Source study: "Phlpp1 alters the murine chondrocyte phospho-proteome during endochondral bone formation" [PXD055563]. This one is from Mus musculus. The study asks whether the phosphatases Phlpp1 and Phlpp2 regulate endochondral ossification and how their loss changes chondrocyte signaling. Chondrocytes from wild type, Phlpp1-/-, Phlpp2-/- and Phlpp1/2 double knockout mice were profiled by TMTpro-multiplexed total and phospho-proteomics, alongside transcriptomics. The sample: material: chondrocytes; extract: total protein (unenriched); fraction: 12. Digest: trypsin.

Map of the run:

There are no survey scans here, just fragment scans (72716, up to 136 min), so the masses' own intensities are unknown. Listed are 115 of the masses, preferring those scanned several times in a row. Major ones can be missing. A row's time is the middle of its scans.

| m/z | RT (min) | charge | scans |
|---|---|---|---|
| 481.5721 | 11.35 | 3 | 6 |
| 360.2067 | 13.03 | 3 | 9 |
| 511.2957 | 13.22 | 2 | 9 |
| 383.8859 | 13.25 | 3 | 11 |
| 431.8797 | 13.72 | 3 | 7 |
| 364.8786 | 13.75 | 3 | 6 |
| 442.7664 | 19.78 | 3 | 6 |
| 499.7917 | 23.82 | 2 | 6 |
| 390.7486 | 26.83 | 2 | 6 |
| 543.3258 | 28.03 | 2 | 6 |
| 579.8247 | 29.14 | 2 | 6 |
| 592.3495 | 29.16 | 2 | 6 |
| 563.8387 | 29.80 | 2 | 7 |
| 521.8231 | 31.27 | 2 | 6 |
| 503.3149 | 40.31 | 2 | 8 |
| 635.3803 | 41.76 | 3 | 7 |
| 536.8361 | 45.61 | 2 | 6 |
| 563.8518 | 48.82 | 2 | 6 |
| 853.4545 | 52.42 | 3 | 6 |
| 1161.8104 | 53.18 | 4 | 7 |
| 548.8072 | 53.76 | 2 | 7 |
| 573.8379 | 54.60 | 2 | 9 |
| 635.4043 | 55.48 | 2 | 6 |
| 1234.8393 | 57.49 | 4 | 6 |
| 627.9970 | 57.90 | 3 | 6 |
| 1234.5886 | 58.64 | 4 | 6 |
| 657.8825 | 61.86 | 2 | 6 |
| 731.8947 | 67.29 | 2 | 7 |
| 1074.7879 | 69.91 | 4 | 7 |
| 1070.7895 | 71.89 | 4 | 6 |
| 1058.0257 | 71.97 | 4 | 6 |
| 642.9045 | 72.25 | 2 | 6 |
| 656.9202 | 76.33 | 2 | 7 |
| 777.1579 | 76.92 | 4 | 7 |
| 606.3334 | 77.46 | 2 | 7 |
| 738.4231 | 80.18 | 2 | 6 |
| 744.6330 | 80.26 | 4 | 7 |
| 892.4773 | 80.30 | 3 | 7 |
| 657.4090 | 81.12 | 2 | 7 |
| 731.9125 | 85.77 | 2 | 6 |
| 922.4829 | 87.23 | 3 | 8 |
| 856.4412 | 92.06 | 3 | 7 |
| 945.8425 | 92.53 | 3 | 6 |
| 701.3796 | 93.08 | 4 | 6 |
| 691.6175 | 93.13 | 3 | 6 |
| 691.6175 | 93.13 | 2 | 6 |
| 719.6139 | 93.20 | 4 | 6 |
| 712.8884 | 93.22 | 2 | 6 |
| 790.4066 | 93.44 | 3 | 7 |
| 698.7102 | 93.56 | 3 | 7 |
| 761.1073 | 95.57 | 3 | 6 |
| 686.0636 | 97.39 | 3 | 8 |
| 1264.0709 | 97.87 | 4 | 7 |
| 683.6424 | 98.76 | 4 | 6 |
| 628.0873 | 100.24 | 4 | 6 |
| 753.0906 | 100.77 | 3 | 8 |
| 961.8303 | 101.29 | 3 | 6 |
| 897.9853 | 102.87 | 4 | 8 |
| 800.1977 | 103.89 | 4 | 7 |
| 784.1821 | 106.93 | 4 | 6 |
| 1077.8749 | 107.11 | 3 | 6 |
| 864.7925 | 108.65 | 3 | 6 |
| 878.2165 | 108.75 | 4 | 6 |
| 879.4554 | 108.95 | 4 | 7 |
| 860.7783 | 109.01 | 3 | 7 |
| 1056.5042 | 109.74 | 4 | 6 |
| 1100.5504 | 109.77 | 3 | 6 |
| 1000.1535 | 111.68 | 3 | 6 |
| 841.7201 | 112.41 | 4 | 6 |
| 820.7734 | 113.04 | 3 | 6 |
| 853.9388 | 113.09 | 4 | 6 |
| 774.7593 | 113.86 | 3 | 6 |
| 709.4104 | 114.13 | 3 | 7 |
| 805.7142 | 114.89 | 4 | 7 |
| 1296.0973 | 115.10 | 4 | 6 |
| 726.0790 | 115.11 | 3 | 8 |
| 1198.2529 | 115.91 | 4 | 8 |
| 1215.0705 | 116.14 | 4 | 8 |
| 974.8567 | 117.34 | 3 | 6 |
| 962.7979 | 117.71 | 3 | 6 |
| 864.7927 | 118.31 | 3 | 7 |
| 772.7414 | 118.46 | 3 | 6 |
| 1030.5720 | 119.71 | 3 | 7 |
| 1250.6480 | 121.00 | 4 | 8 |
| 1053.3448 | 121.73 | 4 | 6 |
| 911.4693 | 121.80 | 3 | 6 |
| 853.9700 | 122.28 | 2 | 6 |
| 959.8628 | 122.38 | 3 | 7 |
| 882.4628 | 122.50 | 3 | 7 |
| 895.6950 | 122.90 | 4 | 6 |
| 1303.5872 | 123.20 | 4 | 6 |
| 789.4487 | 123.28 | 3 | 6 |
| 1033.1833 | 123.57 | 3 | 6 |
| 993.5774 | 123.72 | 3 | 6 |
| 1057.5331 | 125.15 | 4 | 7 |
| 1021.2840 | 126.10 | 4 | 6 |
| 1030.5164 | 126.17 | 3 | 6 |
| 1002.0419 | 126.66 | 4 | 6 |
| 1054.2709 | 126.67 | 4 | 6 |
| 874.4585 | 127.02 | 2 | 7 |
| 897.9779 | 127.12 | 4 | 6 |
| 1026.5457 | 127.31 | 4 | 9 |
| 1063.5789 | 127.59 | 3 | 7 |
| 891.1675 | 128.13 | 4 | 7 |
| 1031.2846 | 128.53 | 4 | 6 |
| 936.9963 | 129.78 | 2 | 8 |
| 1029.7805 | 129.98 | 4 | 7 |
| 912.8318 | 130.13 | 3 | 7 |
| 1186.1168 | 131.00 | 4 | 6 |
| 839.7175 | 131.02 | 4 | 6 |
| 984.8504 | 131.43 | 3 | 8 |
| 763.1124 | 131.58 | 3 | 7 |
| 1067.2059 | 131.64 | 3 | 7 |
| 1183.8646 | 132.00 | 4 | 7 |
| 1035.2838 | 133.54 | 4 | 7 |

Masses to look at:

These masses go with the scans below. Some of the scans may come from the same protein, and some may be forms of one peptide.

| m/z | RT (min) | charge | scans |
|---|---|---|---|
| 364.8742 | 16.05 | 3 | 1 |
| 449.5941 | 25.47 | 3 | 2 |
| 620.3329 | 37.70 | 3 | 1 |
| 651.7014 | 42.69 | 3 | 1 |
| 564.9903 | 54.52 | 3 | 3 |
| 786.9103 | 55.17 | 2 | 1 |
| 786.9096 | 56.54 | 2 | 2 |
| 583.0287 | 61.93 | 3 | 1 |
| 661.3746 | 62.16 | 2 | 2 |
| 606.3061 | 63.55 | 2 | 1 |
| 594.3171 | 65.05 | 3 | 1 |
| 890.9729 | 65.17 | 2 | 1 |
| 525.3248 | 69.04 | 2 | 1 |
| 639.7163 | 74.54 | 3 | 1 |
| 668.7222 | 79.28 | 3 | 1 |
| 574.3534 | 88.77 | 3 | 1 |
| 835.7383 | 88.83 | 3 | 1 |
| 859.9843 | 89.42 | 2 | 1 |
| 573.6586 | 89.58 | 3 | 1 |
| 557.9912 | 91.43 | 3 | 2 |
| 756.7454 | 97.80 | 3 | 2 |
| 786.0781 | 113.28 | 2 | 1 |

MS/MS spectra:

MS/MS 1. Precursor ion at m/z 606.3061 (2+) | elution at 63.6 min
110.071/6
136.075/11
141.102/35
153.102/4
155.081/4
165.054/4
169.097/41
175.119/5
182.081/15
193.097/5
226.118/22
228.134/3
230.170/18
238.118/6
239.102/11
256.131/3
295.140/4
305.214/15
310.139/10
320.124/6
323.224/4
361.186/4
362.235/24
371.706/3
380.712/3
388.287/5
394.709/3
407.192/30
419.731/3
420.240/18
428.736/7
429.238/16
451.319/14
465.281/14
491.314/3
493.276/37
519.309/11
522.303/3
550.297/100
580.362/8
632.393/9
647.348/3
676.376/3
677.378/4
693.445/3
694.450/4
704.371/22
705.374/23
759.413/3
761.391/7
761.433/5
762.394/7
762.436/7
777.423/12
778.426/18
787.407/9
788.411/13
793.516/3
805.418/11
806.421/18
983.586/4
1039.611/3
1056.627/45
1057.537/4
Putative peptide: [TMTpro]-GMGPGTPAGY
How sure: 99%
Assigned peaks: 182.081 [y1 +Y] | 239.102 [y2 +G] | 310.139 [y3 +A] | 407.192 [y4 +P] | 362.235 [b1 +[TMTpro]-G] | 493.276 [b2 +M] | 550.297 [b3 +G] | 647.348 [b4 +P] | 704.371 [b5 +G] | 805.418 [b6 +T] | 787.407 [b6-H2O] | 465.281 [a2] | 522.303 [a3] | 676.376 [a5] | 777.423 [a6] | 226.118 [internal PAG] | 238.118 [internal PGT-H2O] | 256.131 [internal PGT] | 136.075 [Y immonium] | 305.214 [intact tag]

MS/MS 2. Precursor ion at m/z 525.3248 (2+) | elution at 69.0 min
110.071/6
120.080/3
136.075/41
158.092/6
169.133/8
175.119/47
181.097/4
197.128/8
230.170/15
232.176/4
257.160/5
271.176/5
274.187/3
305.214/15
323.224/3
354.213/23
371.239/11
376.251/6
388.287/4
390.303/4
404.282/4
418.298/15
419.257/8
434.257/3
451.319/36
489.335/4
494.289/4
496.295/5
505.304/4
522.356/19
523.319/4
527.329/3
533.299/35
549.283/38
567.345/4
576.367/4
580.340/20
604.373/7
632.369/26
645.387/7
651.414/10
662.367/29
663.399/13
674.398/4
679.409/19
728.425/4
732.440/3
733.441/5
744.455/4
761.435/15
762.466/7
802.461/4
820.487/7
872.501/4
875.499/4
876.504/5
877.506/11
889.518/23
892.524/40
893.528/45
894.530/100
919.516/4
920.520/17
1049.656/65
Putative peptide: [TMTpro]-AFGVPVR
How sure: 99%
Assigned peaks: 175.119 [y1 +R] | 274.187 [y2 +V] | 371.239 [y3 +P] | 527.329 [y5 +GV] | 674.398 [y6 +F] | 376.251 [b1 +[TMTpro]-A] | 523.319 [b2 +F] | 580.340 [b3 +G] | 679.409 [b4 +V] | 158.092 [y1-NH3] | 257.160 [y2-NH3] | 354.213 [y3-NH3] | 505.304 [b2-H2O] | 651.414 [a4] | 120.080 [F immonium] | 305.214 [intact tag]

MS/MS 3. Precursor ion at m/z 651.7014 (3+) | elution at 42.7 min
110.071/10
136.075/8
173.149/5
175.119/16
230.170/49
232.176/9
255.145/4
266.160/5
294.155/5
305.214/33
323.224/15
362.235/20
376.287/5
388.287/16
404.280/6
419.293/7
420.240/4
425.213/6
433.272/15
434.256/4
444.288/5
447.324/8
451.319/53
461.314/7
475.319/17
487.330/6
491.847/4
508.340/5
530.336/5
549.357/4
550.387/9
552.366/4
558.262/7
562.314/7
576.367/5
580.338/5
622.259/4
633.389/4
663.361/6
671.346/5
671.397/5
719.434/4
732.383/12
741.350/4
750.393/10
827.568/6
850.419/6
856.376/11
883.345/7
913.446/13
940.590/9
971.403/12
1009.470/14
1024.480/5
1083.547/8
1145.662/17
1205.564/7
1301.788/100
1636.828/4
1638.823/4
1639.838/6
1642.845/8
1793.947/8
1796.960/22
Putative peptide: [TMTpro]-RC[Trioxidation]EDDK[TMTpro]VK[TMTpro]
How sure: 90%
Assigned peaks: 451.319 [y1 +K[TMTpro]] | 550.387 [y2 +V] | 491.847 [y3 2+ +K[TMTpro]] | 549.357 [y4 2+ +D] | 671.397 [y6 2+ +ED] | 461.314 [b1 +[TMTpro]-R] | 741.350 [b3 +C[Trioxidation]E] | 856.376 [b4 +D] | 971.403 [b5 +D] | 305.214 [intact tag]

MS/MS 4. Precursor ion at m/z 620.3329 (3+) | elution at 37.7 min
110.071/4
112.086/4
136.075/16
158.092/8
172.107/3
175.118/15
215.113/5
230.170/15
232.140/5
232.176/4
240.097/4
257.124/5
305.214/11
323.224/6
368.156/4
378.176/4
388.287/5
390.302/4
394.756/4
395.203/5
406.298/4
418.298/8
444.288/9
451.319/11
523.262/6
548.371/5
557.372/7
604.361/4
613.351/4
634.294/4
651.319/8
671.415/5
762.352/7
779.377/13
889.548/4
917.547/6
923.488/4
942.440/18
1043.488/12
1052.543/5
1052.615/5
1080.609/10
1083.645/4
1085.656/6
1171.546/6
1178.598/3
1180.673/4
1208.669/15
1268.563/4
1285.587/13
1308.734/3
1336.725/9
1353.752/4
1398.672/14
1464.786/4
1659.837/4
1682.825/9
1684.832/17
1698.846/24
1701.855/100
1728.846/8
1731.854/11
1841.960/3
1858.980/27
Putative peptide: [TMTpro]-RINQTYQQQYGR
How sure: 99%
Assigned peaks: 175.118 [y1 +R] | 232.140 [y2 +G] | 395.203 [y3 +Y] | 523.262 [y4 +Q] | 651.319 [y5 +Q] | 779.377 [y6 +Q] | 942.440 [y7 +Y] | 1043.488 [y8 +T] | 1171.546 [y9 +Q] | 1285.587 [y10 +N] | 1398.672 [y11 +I] | 917.547 [b5] | 1080.609 [b6 +Y] | 1208.669 [b7 +Q] | 1336.725 [b8 +Q] | 1464.786 [b9 +Q] | 158.092 [y1-NH3] | 215.113 [y2-NH3] | 378.176 [y3-NH3] | 634.294 [y5-NH3] | 762.352 [y6-NH3] | 1268.563 [y10-NH3] | 557.372 [b2-NH3] | 671.415 [b3-NH3] | 889.548 [a5] | 1052.615 [a6] | 1180.673 [a7] | 1308.734 [a8] | 1858.980 [precursor] | 112.086 [R-NH3 immonium] | 136.075 [Y immonium] | 305.214 [intact tag]

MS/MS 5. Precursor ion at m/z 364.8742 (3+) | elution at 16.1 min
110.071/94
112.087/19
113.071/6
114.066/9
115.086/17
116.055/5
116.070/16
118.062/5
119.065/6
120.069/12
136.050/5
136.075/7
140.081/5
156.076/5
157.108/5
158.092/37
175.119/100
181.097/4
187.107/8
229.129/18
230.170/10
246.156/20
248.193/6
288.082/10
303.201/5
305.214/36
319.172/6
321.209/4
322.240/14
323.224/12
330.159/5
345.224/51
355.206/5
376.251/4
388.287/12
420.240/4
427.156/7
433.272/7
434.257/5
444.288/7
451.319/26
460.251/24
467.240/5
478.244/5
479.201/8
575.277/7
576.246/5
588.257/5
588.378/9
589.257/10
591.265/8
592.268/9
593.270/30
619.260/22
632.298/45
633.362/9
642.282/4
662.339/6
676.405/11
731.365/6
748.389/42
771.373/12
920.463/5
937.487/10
Putative peptide: [TMTpro]-RGDDVAR
How sure: 99%
Assigned peaks: 175.119 [y1 +R] | 246.156 [y2 +A] | 345.224 [y3 +V] | 460.251 [y4 +D] | 575.277 [y5 +D] | 632.298 [y6 +G] | 633.362 [b3 +[TMTpro]-RGD] | 748.389 [b4 +D] | 157.108 [y1-H2O] | 158.092 [y1-NH3] | 229.129 [y2-NH3] | 731.365 [b4-NH3] | 288.082 [internal GDD] | 112.087 [R-NH3 immonium] | 305.214 [intact tag]

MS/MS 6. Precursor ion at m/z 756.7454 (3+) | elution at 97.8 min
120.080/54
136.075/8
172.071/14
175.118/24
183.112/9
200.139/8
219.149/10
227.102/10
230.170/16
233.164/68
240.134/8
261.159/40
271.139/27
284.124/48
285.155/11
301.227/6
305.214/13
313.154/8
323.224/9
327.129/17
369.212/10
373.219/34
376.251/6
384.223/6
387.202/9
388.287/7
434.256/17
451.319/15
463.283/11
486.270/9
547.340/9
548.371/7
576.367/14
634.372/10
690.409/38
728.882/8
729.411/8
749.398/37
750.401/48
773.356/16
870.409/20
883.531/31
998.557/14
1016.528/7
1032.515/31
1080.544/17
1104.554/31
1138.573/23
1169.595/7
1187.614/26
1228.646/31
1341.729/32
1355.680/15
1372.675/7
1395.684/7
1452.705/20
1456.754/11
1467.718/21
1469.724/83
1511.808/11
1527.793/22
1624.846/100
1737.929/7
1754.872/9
Putative peptide: LFVGNLPADITEDEFK[TMTpro]R
How sure: 99%
Assigned peaks: 175.118 [y1 +R] | 883.531 [y4 +EFK[TMTpro]] | 998.557 [y5 +D] | 1228.646 [y7 +TE] | 1341.729 [y8 +I] | 1456.754 [y9 +D] | 728.882 [y9 2+] | 1527.793 [y10 +A] | 1624.846 [y11 +P] | 1737.929 [y12 +L] | 261.159 [b2 +LF] | 233.164 [a2] | 271.139 [internal VGN] | 284.124 [internal PAD] | 285.155 [internal GNL] | 384.223 [internal VGNL] | 120.080 [F immonium] | 305.214 [intact tag]

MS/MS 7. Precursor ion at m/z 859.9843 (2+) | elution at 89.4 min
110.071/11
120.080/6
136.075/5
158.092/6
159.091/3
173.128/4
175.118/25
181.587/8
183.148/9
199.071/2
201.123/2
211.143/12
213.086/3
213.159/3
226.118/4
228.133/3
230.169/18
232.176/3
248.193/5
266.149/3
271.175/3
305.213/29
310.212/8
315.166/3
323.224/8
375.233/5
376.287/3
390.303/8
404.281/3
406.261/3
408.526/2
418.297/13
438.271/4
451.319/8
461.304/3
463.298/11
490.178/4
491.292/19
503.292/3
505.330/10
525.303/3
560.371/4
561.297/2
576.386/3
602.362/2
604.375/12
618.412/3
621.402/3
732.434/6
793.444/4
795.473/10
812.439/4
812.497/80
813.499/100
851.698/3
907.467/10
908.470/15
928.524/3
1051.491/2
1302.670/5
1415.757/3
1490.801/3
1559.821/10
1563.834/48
Putative peptide: [TMTpro]-LSASEDPLVQSLR
How sure: 99%
Assigned peaks: 175.118 [y1 +R] | 375.233 [y3 +SL] | 503.292 [y4 +Q] | 602.362 [y5 +V] | 812.497 [y7 +PL] | 418.297 [b1 +[TMTpro]-L] | 505.330 [b2 +S] | 907.467 [b6] | 158.092 [y1-NH3] | 271.175 [y2-NH3] | 795.473 [y7-NH3] | 390.303 [a1] | 310.212 [internal PLV] | 315.166 [internal VQS] | 438.271 [internal PLVQ] | 525.303 [internal PLVQS] | 305.213 [intact tag]

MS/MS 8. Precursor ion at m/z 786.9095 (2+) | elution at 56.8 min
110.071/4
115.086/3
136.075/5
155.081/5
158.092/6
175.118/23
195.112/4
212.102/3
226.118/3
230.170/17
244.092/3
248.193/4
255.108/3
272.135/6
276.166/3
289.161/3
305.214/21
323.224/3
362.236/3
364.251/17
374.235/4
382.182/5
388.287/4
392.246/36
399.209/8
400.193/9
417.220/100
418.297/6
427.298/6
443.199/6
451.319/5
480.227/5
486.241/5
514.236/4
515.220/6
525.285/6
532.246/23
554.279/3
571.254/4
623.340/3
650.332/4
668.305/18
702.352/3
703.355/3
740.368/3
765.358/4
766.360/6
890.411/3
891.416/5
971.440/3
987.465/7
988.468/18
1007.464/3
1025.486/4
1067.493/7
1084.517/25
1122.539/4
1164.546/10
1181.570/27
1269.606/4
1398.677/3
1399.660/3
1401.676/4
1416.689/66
Putative peptide: [TMTpro]-SPPPGMGLN[Deamidated]QNR
How sure: 99%
Assigned peaks: 175.118 [y1 +R] | 289.161 [y2 +N] | 417.220 [y3 +Q] | 532.246 [y4 +N[Deamidated]] | 702.352 [y6 +GL] | 890.411 [y8 +GM] | 987.465 [y9 +P] | 1084.517 [y10 +P] | 1181.570 [y11 +P] | 392.246 [b1 +[TMTpro]-S] | 158.092 [y1-NH3] | 272.135 [y2-NH3] | 399.209 [y3-H2O] | 400.193 [y3-NH3] | 514.236 [y4-H2O] | 515.220 [y4-NH3] | 1067.493 [y10-NH3] | 1164.546 [y11-NH3] | 364.251 [a1] | 155.081 [internal PG] | 195.112 [internal PP] | 244.092 [internal N[Deamidated]Q] | 480.227 [internal PPPGM] | 571.254 [internal PGMGLN[Deamidated]] | 305.214 [intact tag]

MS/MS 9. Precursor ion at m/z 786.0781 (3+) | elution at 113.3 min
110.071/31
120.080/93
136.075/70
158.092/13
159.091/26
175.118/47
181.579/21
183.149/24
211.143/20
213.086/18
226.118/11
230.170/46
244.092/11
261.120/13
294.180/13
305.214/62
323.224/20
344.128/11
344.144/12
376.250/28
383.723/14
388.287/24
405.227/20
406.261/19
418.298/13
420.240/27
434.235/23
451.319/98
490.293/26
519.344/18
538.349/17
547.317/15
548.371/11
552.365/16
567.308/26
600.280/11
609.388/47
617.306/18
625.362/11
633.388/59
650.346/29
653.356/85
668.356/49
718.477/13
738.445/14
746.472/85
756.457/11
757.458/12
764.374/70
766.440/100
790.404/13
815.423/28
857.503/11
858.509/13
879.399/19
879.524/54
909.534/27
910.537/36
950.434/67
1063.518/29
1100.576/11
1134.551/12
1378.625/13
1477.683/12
Putative peptide: [TMTpro]-ANYLIVEDAIC[Carbamidomethyl]NELGTTR
How sure: 99%
Assigned peaks: 175.118 [y1 +R] | 434.235 [y4 +GTT] | 547.317 [y5 +L] | 790.404 [y7 +NE] | 950.434 [y8 +C[Carbamidomethyl]] | 1063.518 [y9 +I] | 1134.551 [y10 +A] | 1378.625 [y12 +ED] | 1477.683 [y13 +V] | 376.250 [b1 +[TMTpro]-A] | 490.293 [b2 +N] | 653.356 [b3 +Y] | 766.440 [b4 +L] | 879.524 [b5 +I] | 158.092 [y1-NH3] | 625.362 [a3] | 738.445 [a4] | 344.144 [internal VED] | 136.075 [Y immonium] | 305.214 [intact tag]
Likely co-fragmented peptide: [TMTpro]-TINLYPLTNYTFGTK[TMTpro] (3+), giving 451.319 [y1] | 519.344 [b2] | 552.365 [y2] | 609.388 [y3] | 633.388 [b3] | 746.472 [b4] | 756.457 [y4] | 857.503 [y5] | 909.534 [b5]

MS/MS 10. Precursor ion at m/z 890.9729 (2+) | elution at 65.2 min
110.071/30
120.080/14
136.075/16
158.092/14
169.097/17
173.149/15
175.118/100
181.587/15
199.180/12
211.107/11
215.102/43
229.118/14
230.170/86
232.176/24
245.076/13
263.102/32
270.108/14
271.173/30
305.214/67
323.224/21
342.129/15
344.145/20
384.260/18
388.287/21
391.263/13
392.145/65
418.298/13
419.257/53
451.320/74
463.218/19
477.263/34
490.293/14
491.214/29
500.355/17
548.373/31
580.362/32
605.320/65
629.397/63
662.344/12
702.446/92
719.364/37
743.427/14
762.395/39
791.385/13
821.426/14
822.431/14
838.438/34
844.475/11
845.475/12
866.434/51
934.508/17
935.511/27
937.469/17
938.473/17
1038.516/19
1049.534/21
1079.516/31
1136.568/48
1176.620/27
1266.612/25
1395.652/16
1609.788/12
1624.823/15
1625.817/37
Putative peptide: [TMTpro]-NADGGFATYEK[TMTpro]
How sure: 99%
Assigned peaks: 451.320 [y1 +K[TMTpro]] | 580.362 [y2 +E] | 743.427 [y3 +Y] | 844.475 [y4 +T] | 1176.620 [y8] | 419.257 [b1 +[TMTpro]-N] | 490.293 [b2 +A] | 605.320 [b3 +D] | 662.344 [b4 +G] | 719.364 [b5 +G] | 866.434 [b6 +F] | 937.469 [b7 +A] | 1038.516 [b8 +T] | 391.263 [a1] | 838.438 [a6] | 120.080 [F immonium] | 136.075 [Y immonium] | 305.214 [intact tag] | 938.473 [b7 isotope]

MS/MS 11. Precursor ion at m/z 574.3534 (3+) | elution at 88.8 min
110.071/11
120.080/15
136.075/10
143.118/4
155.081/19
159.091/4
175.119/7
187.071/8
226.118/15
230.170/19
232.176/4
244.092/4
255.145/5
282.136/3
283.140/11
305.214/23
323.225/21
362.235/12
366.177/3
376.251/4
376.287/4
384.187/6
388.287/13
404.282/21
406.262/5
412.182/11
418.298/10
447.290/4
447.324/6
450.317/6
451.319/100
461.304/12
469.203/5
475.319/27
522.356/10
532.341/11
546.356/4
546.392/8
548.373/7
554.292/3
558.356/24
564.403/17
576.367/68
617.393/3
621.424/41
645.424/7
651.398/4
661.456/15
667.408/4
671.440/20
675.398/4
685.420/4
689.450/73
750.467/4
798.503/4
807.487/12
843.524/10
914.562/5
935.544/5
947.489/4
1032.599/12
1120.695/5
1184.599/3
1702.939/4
Putative peptide: [TMTpro]-GLTLPGAGEGIK[TMTpro]
How sure: 99%
Assigned peaks: 451.319 [y1 +K[TMTpro]] | 564.403 [y2 +I] | 621.424 [y3 +G] | 750.467 [y4 +E] | 807.487 [y5 +G] | 935.544 [y7 +GA] | 1032.599 [y8 +P] | 362.235 [b1 +[TMTpro]-G] | 475.319 [b2 +L] | 576.367 [b3 +T] | 689.450 [b4 +L] | 843.524 [b6 +PG] | 914.562 [b7 +A] | 546.392 [y2-H2O] | 558.356 [b3-H2O] | 671.440 [b4-H2O] | 447.324 [a2] | 548.373 [a3] | 661.456 [a4] | 155.081 [internal PG] | 187.071 [internal GE] | 226.118 [internal PGA] | 244.092 [internal GEG] | 283.140 [internal PGAG] | 412.182 [internal PGAGE] | 469.203 [internal PGAGEG] | 305.214 [intact tag]

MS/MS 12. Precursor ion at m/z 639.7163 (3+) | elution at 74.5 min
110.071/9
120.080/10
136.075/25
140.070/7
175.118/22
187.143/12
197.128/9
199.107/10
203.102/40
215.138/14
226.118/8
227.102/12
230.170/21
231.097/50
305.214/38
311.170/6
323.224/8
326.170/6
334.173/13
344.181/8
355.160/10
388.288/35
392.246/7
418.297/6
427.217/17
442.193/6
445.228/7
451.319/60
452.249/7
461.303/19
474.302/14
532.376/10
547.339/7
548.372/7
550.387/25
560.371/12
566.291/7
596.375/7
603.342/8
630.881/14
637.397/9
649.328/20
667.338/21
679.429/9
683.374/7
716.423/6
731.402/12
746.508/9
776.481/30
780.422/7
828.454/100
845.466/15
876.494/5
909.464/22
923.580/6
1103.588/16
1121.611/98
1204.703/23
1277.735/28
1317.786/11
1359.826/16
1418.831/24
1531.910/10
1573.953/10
Putative peptide: TEITIVK[TMTpro]PQESVLR
How sure: 99%
Assigned peaks: 175.118 [y1 +R] | 474.302 [y4 +SVL] | 603.342 [y5 +E] | 731.402 [y6 +Q] | 828.454 [y7 +P] | 630.881 [y8 2+ +K[TMTpro]] | 1359.826 [y9 +V] | 1573.953 [y11 +TI] | 231.097 [b2 +TE] | 344.181 [b3 +I] | 445.228 [b4 +T] | 326.170 [b3-H2O] | 427.217 [b4-H2O] | 203.102 [a2] | 355.160 [internal PQE] | 442.193 [internal PQES] | 746.508 [internal TIVK[TMTpro]] | 305.214 [intact tag]

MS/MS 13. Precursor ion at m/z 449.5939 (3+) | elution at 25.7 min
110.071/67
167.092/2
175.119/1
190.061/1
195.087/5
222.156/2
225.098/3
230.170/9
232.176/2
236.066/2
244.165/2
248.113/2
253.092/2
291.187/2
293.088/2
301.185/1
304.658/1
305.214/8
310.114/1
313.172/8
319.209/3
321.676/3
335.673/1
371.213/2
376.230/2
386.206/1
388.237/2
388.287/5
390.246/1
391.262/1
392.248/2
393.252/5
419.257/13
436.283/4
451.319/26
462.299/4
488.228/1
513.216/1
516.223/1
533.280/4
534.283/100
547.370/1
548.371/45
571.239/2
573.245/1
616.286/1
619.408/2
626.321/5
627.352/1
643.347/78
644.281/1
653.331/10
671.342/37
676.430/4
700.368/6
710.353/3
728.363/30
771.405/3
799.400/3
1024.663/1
Putative peptide: [TMTpro]-NDHGAPK[TMTpro]
How sure: 99%
Assigned peaks: 451.319 [y1 +K[TMTpro]] | 548.371 [y2 +P] | 619.408 [y3 +A] | 676.430 [y4 +G] | 419.257 [b1 +[TMTpro]-N] | 534.283 [b2 +D] | 671.342 [b3 +H] | 728.363 [b4 +G] | 799.400 [b5 +A] | 653.331 [b3-H2O] | 710.353 [b4-H2O] | 391.262 [a1] | 643.347 [a3] | 700.368 [a4] | 771.405 [a5] | 167.092 [internal HG-CO] | 195.087 [internal HG] | 225.098 [internal DH-CO] | 253.092 [internal DH] | 310.114 [internal DHG] | 110.071 [H immonium] | 305.214 [intact tag]

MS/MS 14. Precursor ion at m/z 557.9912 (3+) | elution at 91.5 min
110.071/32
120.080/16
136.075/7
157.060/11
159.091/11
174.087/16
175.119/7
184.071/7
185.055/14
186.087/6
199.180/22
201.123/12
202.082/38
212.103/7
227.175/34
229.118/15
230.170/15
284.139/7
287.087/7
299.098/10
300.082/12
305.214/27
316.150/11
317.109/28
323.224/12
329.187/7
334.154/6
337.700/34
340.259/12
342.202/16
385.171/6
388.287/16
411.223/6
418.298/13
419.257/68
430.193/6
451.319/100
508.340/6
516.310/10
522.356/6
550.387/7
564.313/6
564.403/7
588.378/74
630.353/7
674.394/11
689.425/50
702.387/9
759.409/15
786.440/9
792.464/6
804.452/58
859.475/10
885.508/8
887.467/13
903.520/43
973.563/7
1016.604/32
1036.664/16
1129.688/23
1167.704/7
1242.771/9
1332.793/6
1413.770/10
Putative peptide: NSDLLLLVDTHK[TMTpro]
How sure: 99%
Assigned peaks: 451.319 [y1 +K[TMTpro]] | 588.378 [y2 +H] | 689.425 [y3 +T] | 804.452 [y4 +D] | 903.520 [y5 +V] | 1016.604 [y6 +L] | 1129.688 [y7 +L] | 1242.771 [y8 +L] | 202.082 [b2 +NS] | 317.109 [b3 +D] | 430.193 [b4 +L] | 786.440 [y4-H2O] | 885.508 [y5-H2O] | 184.071 [b2-H2O] | 185.055 [b2-NH3] | 299.098 [b3-H2O] | 300.082 [b3-NH3] | 174.087 [a2] | 199.180 [internal LL-CO] | 201.123 [internal DL-CO] | 227.175 [internal LL] | 229.118 [internal DL] | 316.150 [internal SDL] | 340.259 [internal LLL] | 342.202 [internal DLL] | 110.071 [H immonium] | 305.214 [intact tag]

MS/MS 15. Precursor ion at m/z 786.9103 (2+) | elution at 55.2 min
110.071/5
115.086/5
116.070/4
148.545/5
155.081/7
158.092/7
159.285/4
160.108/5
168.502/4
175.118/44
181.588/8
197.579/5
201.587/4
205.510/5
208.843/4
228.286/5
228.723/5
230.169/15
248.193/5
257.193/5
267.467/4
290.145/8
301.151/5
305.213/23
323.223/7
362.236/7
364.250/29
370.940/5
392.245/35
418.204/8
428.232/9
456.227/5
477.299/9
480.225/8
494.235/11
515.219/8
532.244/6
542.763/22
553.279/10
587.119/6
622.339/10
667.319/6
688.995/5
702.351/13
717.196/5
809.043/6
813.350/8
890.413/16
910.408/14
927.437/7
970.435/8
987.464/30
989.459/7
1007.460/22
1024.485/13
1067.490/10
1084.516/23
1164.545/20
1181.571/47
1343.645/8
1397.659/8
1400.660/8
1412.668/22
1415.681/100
The same precursor as scan 8, but 2 min earlier. A modification may sit on another residue here, which would move the fragments between the two sites. The peaks in common include scan 8's b1, y1, y4, y6, y8, y9, y10 and y11.
Putative peptide: [TMTpro]-SPPPGMGLNQN[Deamidated]R
How sure: 99%
Assigned peaks: 175.118 [y1 +R] | 290.145 [y2 +N[Deamidated]] | 418.204 [y3 +Q] | 532.244 [y4 +N] | 702.351 [y6 +GL] | 890.413 [y8 +GM] | 987.464 [y9 +P] | 494.235 [y9 2+] | 1084.516 [y10 +P] | 542.763 [y10 2+] | 1181.571 [y11 +P] | 392.245 [b1 +[TMTpro]-S] | 158.092 [y1-NH3] | 515.219 [y4-NH3] | 970.435 [y9-NH3] | 1067.490 [y10-NH3] | 1164.545 [y11-NH3] | 364.250 [a1] | 155.081 [internal PG] | 456.227 [internal PGMGL] | 480.225 [internal PPPGM] | 553.279 [internal PPGMGL] | 305.213 [intact tag]

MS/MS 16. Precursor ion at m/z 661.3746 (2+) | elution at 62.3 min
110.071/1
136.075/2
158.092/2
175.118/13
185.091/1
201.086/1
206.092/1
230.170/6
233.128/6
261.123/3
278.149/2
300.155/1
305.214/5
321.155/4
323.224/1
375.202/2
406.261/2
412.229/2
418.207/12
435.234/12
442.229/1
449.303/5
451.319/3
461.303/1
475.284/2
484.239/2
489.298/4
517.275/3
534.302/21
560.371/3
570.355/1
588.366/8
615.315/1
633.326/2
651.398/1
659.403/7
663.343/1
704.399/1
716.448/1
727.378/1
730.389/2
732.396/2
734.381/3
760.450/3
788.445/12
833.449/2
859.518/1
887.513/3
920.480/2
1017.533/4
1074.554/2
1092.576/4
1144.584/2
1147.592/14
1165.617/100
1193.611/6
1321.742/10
Putative peptide: [TMTpro]-PSVAEVPYR
How sure: 99%
Assigned peaks: 175.118 [y1 +R] | 435.234 [y3 +PY] | 534.302 [y4 +V] | 663.343 [y5 +E] | 734.381 [y6 +A] | 833.449 [y7 +V] | 920.480 [y8 +S] | 489.298 [b2 +[TMTpro]-PS] | 588.366 [b3 +V] | 659.403 [b4 +A] | 788.445 [b5 +E] | 887.513 [b6 +V] | 158.092 [y1-NH3] | 321.155 [y2-NH3] | 418.207 [y3-NH3] | 517.275 [y4-NH3] | 570.355 [b3-H2O] | 461.303 [a2] | 560.371 [a3] | 760.450 [a5] | 859.518 [a6] | 1321.742 [precursor] | 300.155 [internal VAE] | 136.075 [Y immonium] | 305.214 [intact tag]

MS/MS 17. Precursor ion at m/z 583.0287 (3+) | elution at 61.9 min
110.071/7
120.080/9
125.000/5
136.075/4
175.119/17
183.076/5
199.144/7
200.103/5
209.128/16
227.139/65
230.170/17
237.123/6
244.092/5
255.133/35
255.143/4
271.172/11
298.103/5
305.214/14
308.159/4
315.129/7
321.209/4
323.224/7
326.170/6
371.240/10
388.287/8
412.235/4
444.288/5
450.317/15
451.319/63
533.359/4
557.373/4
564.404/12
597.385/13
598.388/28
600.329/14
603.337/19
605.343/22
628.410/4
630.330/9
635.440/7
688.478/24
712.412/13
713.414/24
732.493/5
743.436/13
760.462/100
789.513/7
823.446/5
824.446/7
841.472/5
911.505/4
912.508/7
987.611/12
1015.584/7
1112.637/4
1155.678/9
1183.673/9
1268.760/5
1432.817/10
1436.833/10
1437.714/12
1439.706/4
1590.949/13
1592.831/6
Putative peptide: [TMTpro]-RLADPTGPALK[TMTpro]
How sure: 99%
Assigned peaks: 451.319 [y1 +K[TMTpro]] | 564.404 [y2 +L] | 635.440 [y3 +A] | 732.493 [y4 +P] | 789.513 [y5 +G] | 987.611 [y7 +PT] | 323.224 [b3 2+ +[TMTpro]-RLA] | 760.462 [b4 +D] | 1015.584 [b7 +PTG] | 1112.637 [b8 +P] | 1183.673 [b9 +A] | 1268.760 [y10-H2O] | 557.373 [b2-NH3] | 628.410 [b3-NH3] | 743.436 [b4-NH3] | 1155.678 [a9] | 305.214 [intact tag]

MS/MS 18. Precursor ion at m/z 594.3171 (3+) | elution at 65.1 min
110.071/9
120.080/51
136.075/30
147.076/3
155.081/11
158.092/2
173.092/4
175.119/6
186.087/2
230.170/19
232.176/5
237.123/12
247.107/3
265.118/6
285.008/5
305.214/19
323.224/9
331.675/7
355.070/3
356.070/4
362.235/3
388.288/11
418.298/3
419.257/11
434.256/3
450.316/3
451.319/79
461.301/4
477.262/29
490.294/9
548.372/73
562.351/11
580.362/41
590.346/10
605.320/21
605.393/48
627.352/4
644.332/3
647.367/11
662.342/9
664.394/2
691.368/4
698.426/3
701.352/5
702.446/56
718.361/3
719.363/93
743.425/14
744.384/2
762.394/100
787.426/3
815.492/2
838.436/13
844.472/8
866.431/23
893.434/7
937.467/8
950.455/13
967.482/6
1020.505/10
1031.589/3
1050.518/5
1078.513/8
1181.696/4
Same neutral mass as scan 10, in a different charge state and at about the same time. Recurring here: scan 10's b4, b5, b6, b7, y1, y2, y3 and y4.
Putative peptide: [TMTpro]-NADGGFATYEK[TMTpro]
How sure: 99%
Assigned peaks: 451.319 [y1 +K[TMTpro]] | 580.362 [y2 +E] | 743.425 [y3 +Y] | 844.472 [y4 +T] | 419.257 [b1 +[TMTpro]-N] | 490.294 [b2 +A] | 605.320 [b3 +D] | 662.342 [b4 +G] | 719.363 [b5 +G] | 866.431 [b6 +F] | 937.467 [b7 +A] | 562.351 [y2-H2O] | 644.332 [b4-H2O] | 701.352 [b5-H2O] | 1020.505 [b8-H2O] | 691.368 [a5] | 838.436 [a6] | 155.081 [internal AT-H2O] | 173.092 [internal AT] | 237.123 [internal TY-CO] | 247.107 [internal TY-H2O] | 265.118 [internal TY] | 120.080 [F immonium] | 136.075 [Y immonium] | 305.214 [intact tag]
Likely co-fragmented peptide: [TMTpro]-GDLGDMGQPGPK[TMTpro] (3+), giving 477.262 [b2] | 548.372 [y2] | 590.346 [b3] | 605.393 [y3] | 647.367 [b4] | 702.446 [y4] | 762.394 [b5] | 893.434 [b6] | 950.455 [b7] | 1078.513 [b8]

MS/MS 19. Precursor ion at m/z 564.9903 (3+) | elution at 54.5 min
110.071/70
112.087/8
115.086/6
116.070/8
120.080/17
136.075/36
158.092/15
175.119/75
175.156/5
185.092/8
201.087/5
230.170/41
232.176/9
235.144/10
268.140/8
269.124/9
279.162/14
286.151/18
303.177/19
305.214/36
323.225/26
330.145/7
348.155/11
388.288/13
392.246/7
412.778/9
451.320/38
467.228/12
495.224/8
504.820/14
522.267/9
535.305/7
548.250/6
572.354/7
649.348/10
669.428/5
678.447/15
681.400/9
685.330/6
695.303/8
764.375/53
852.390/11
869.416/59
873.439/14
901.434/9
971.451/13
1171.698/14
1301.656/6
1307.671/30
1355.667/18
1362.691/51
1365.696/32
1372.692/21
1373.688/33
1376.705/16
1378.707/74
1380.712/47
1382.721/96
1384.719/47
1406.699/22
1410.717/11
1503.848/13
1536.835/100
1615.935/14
Putative peptide: [TMTpro]-SK[TMTpro]PSYFAER
How sure: 99%
Assigned peaks: 175.119 [y1 +R] | 522.267 [y4 +FAE] | 685.330 [y5 +Y] | 869.416 [y7 +PS] | 392.246 [b1 +[TMTpro]-S] | 412.778 [b2 2+ +K[TMTpro]] | 504.820 [b4 2+ +PS] | 1171.698 [b5 +Y] | 158.092 [y1-NH3] | 286.151 [y2-H2O] | 852.390 [y7-NH3] | 330.145 [internal PSY-H2O] | 348.155 [internal PSY] | 495.224 [internal PSYF] | 695.303 [internal PSYFAE] | 112.087 [R-NH3 immonium] | 120.080 [F immonium] | 136.075 [Y immonium] | 305.214 [intact tag]

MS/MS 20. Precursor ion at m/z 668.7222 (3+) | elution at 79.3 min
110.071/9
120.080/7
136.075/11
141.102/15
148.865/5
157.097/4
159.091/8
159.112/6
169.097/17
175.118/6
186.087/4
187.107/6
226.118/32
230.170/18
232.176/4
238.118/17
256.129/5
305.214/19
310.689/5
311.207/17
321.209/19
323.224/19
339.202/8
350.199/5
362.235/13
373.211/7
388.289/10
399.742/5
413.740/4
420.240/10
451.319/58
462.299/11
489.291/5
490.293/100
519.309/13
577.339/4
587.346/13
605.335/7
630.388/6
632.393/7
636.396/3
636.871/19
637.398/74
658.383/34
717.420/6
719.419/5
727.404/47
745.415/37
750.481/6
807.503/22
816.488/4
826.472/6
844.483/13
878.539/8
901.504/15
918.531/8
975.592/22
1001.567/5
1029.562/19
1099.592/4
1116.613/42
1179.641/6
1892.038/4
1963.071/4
Putative peptide: [TMTpro]-GQPASVGQPAGIWK[TMTpro]
How sure: 99%
Assigned peaks: 451.319 [y1 +K[TMTpro]] | 637.398 [y2 +W] | 750.481 [y3 +I] | 807.503 [y4 +G] | 878.539 [y5 +A] | 975.592 [y6 +P] | 362.235 [b1 +[TMTpro]-G] | 490.293 [b2 +Q] | 587.346 [b3 +P] | 658.383 [b4 +A] | 745.415 [b5 +S] | 844.483 [b6 +V] | 901.504 [b7 +G] | 1029.562 [b8 +Q] | 310.689 [y2-NH3 2+] | 727.404 [b5-H2O] | 826.472 [b6-H2O] | 1179.641 [b10-H2O] | 462.299 [a2] | 630.388 [a4] | 717.420 [a5] | 816.488 [a6] | 1001.567 [a8] | 141.102 [internal PA-CO] | 157.097 [internal VG] | 159.112 [internal SV-CO] | 169.097 [internal PA] | 186.087 [internal GQ] | 187.107 [internal SV] | 226.118 [internal QP] | 238.118 [internal PAS-H2O] | 256.129 [internal PAS] | 339.202 [internal PAGI] | 159.091 [W immonium] | 305.214 [intact tag]

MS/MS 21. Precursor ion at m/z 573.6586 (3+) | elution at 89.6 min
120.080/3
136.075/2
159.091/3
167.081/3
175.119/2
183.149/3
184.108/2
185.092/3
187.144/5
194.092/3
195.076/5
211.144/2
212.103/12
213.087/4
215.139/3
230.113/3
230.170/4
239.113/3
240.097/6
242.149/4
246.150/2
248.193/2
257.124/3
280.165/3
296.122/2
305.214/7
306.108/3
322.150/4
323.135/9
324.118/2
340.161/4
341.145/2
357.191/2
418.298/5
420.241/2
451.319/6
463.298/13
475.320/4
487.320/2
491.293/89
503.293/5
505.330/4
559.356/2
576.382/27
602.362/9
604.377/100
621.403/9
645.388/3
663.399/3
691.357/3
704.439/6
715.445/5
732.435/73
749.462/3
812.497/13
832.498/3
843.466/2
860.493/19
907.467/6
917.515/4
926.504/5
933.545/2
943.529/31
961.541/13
Same neutral mass as scan 7, at another charge and at about the same time. The peaks in common include that scan's b1, b2, b6, y1, y4, y5 and y7.
Putative peptide: [TMTpro]-LSASEDPLVQSLR
How sure: 90%
Assigned peaks: 175.119 [y1 +R] | 503.293 [y4 +QSL] | 602.362 [y5 +V] | 715.445 [y6 +L] | 812.497 [y7 +P] | 418.298 [b1 +[TMTpro]-L] | 505.330 [b2 +S] | 663.399 [b4 +AS] | 907.467 [b6 +ED] | 487.320 [b2-H2O] | 645.388 [b4-H2O] | 305.214 [intact tag]

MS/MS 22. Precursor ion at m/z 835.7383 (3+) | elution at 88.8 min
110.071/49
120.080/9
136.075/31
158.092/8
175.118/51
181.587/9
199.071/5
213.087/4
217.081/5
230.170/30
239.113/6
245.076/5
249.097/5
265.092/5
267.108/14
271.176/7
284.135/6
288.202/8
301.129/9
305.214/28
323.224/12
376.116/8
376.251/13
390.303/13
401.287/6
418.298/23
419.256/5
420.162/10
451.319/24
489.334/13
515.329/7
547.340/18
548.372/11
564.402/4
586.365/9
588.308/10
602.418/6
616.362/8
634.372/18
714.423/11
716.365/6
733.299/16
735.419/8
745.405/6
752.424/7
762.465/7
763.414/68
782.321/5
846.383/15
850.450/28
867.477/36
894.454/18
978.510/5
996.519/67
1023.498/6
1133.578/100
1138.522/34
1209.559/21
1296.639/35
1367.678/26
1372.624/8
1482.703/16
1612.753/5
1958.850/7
Putative peptide: [TMTpro]-LESEMEDAYHEH[Oxidation]QANLLR
How sure: 99%
Assigned peaks: 175.118 [y1 +R] | 288.202 [y2 +L] | 401.287 [y3 +L] | 515.329 [y4 +N] | 586.365 [y5 +A] | 714.423 [y6 +Q] | 867.477 [y7 +H[Oxidation]] | 996.519 [y8 +E] | 1133.578 [y9 +H] | 1296.639 [y10 +Y] | 1367.678 [y11 +A] | 1482.703 [y12 +D] | 1958.850 [y16] | 418.298 [b1 +[TMTpro]-L] | 547.340 [b2 +E] | 634.372 [b3 +S] | 763.414 [b4 +E] | 894.454 [b5 +M] | 1023.498 [b6 +E] | 1138.522 [b7 +D] | 1209.559 [b8 +A] | 1372.624 [b9 +Y] | 158.092 [y1-NH3] | 271.176 [y2-NH3] | 850.450 [y7-NH3] | 978.510 [y8-H2O] | 616.362 [b3-H2O] | 745.405 [b4-H2O] | 390.303 [a1] | 735.419 [a4] | 199.071 [internal ES-H2O] | 217.081 [internal ES] | 239.113 [internal HE-CO] | 245.076 [internal ED] | 249.097 [internal HE-H2O] | 267.108 [internal HE] | 301.129 [internal YH] | 376.116 [internal MED] | 420.162 [internal HEH[Oxidation]] | 110.071 [H immonium] | 136.075 [Y immonium] | 305.214 [intact tag]

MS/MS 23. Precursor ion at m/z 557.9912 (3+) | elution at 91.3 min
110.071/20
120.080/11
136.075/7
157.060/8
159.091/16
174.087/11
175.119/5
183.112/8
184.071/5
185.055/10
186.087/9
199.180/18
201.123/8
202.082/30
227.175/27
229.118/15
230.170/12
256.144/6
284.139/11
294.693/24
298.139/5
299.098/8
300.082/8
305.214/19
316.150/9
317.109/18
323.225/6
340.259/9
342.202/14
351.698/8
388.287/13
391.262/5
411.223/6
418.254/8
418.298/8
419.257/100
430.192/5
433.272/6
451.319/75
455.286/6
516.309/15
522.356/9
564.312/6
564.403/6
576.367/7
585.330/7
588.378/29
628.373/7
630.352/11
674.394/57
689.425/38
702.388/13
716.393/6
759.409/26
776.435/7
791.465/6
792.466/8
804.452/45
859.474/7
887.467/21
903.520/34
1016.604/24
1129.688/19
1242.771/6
Same precursor as scan 14 and at about the same time. The peaks in common include scan 14's y1, y2, y3, y4, y5, y6, y7 and y8.
Putative peptide: NSDLLLLVDTHK[TMTpro]
How sure: 99%
Assigned peaks: 451.319 [y1 +K[TMTpro]] | 588.378 [y2 +H] | 294.693 [y2 2+] | 689.425 [y3 +T] | 804.452 [y4 +D] | 903.520 [y5 +V] | 1016.604 [y6 +L] | 1129.688 [y7 +L] | 1242.771 [y8 +L] | 202.082 [b2 +NS] | 317.109 [b3 +D] | 430.192 [b4 +L] | 184.071 [b2-H2O] | 185.055 [b2-NH3] | 299.098 [b3-H2O] | 300.082 [b3-NH3] | 174.087 [a2] | 199.180 [internal LL-CO] | 201.123 [internal DL-CO] | 227.175 [internal LL] | 229.118 [internal DL] | 298.139 [internal SDL-H2O] | 316.150 [internal SDL] | 340.259 [internal LLL] | 342.202 [internal DLL] | 455.286 [internal DLLL] | 110.071 [H immonium] | 305.214 [intact tag]

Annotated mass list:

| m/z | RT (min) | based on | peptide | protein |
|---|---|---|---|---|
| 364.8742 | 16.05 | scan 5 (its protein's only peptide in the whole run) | [TMTpro]-RGDDVAR | Tatdn2 (rests on one peptide) |
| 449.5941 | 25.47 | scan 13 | [TMTpro]-NDHGAPK[TMTpro] | Golm2 |
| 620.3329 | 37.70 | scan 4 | [TMTpro]-RINQTYQQQYGR | Anxa4 |
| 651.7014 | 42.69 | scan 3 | [TMTpro]-RC[Trioxidation]EDDK[TMTpro]VK[TMTpro] | Golm2 |
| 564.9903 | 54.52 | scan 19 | [TMTpro]-SK[TMTpro]PSYFAER | Anxa4 |
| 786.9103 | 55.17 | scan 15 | [TMTpro]-SPPPGMGLNQN[Deamidated]R | Sfpq |
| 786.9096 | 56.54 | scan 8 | [TMTpro]-SPPPGMGLN[Deamidated]QNR | Sfpq |
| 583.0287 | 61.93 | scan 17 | [TMTpro]-RLADPTGPALK[TMTpro] | Septin9 |
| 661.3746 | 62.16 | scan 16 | [TMTpro]-PSVAEVPYR | Septin9 |
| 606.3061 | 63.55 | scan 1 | [TMTpro]-GMGPGTPAGY | Sfpq |
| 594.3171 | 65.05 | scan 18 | [TMTpro]-NADGGFATYEK[TMTpro] | Lss |
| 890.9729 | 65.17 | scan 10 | [TMTpro]-NADGGFATYEK[TMTpro] | Lss |
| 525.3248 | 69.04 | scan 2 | [TMTpro]-AFGVPVR | Cdk2 |
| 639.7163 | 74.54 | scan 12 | TEITIVK[TMTpro]PQESVLR | Septin9 |
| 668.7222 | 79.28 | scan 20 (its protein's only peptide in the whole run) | [TMTpro]-GQPASVGQPAGIWK[TMTpro] | Alg3 (rests on one peptide) |
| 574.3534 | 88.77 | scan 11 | [TMTpro]-GLTLPGAGEGIK[TMTpro] | Slc6a6 |
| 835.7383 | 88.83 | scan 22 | [TMTpro]-LESEMEDAYHEH[Oxidation]QANLLR | Sfpq |
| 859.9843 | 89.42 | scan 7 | [TMTpro]-LSASEDPLVQSLR | Lss |
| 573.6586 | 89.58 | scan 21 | [TMTpro]-LSASEDPLVQSLR | Lss |
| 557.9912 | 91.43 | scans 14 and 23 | NSDLLLLVDTHK[TMTpro] | Golm2 |
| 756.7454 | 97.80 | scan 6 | LFVGNLPADITEDEFK[TMTpro]R | Sfpq |
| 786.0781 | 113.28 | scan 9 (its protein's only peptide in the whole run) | [TMTpro]-ANYLIVEDAIC[Carbamidomethyl]NELGTTR | Dpy19l4 (rests on one peptide) |

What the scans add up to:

- Scans 1, 6, 8, 15 and 22: 4 peptides of Splicing factor, proline- and glutamine-rich (Sfpq, Q8VIJ6). These scans cover residues 33-44, 291-307, 511-528 and 674-683 of its 699 residues.
- Scans 3, 13, 14 and 23: 3 peptides of Protein GOLM2 (Golm2, Q6P2L7). These scans cover residues 67-78, 104-111 and 208-214 of its 435 residues.
- Scans 4 and 19: 2 peptides of Annexin A4 (Anxa4, P97429). These scans cover residues 123-134 and 245-253 of its 319 residues.
- Scans 7, 10, 18 and 21: 2 peptides of Lanosterol synthase (Lss, Q8BLN5). These scans cover residues 249-261 and 496-506 of its 733 residues.
- Scans 12, 16 and 17: 3 peptides of Septin-9 (Septin9, Q80UG5). These scans cover residues 18-28, 151-164 and 227-235 of its 583 residues.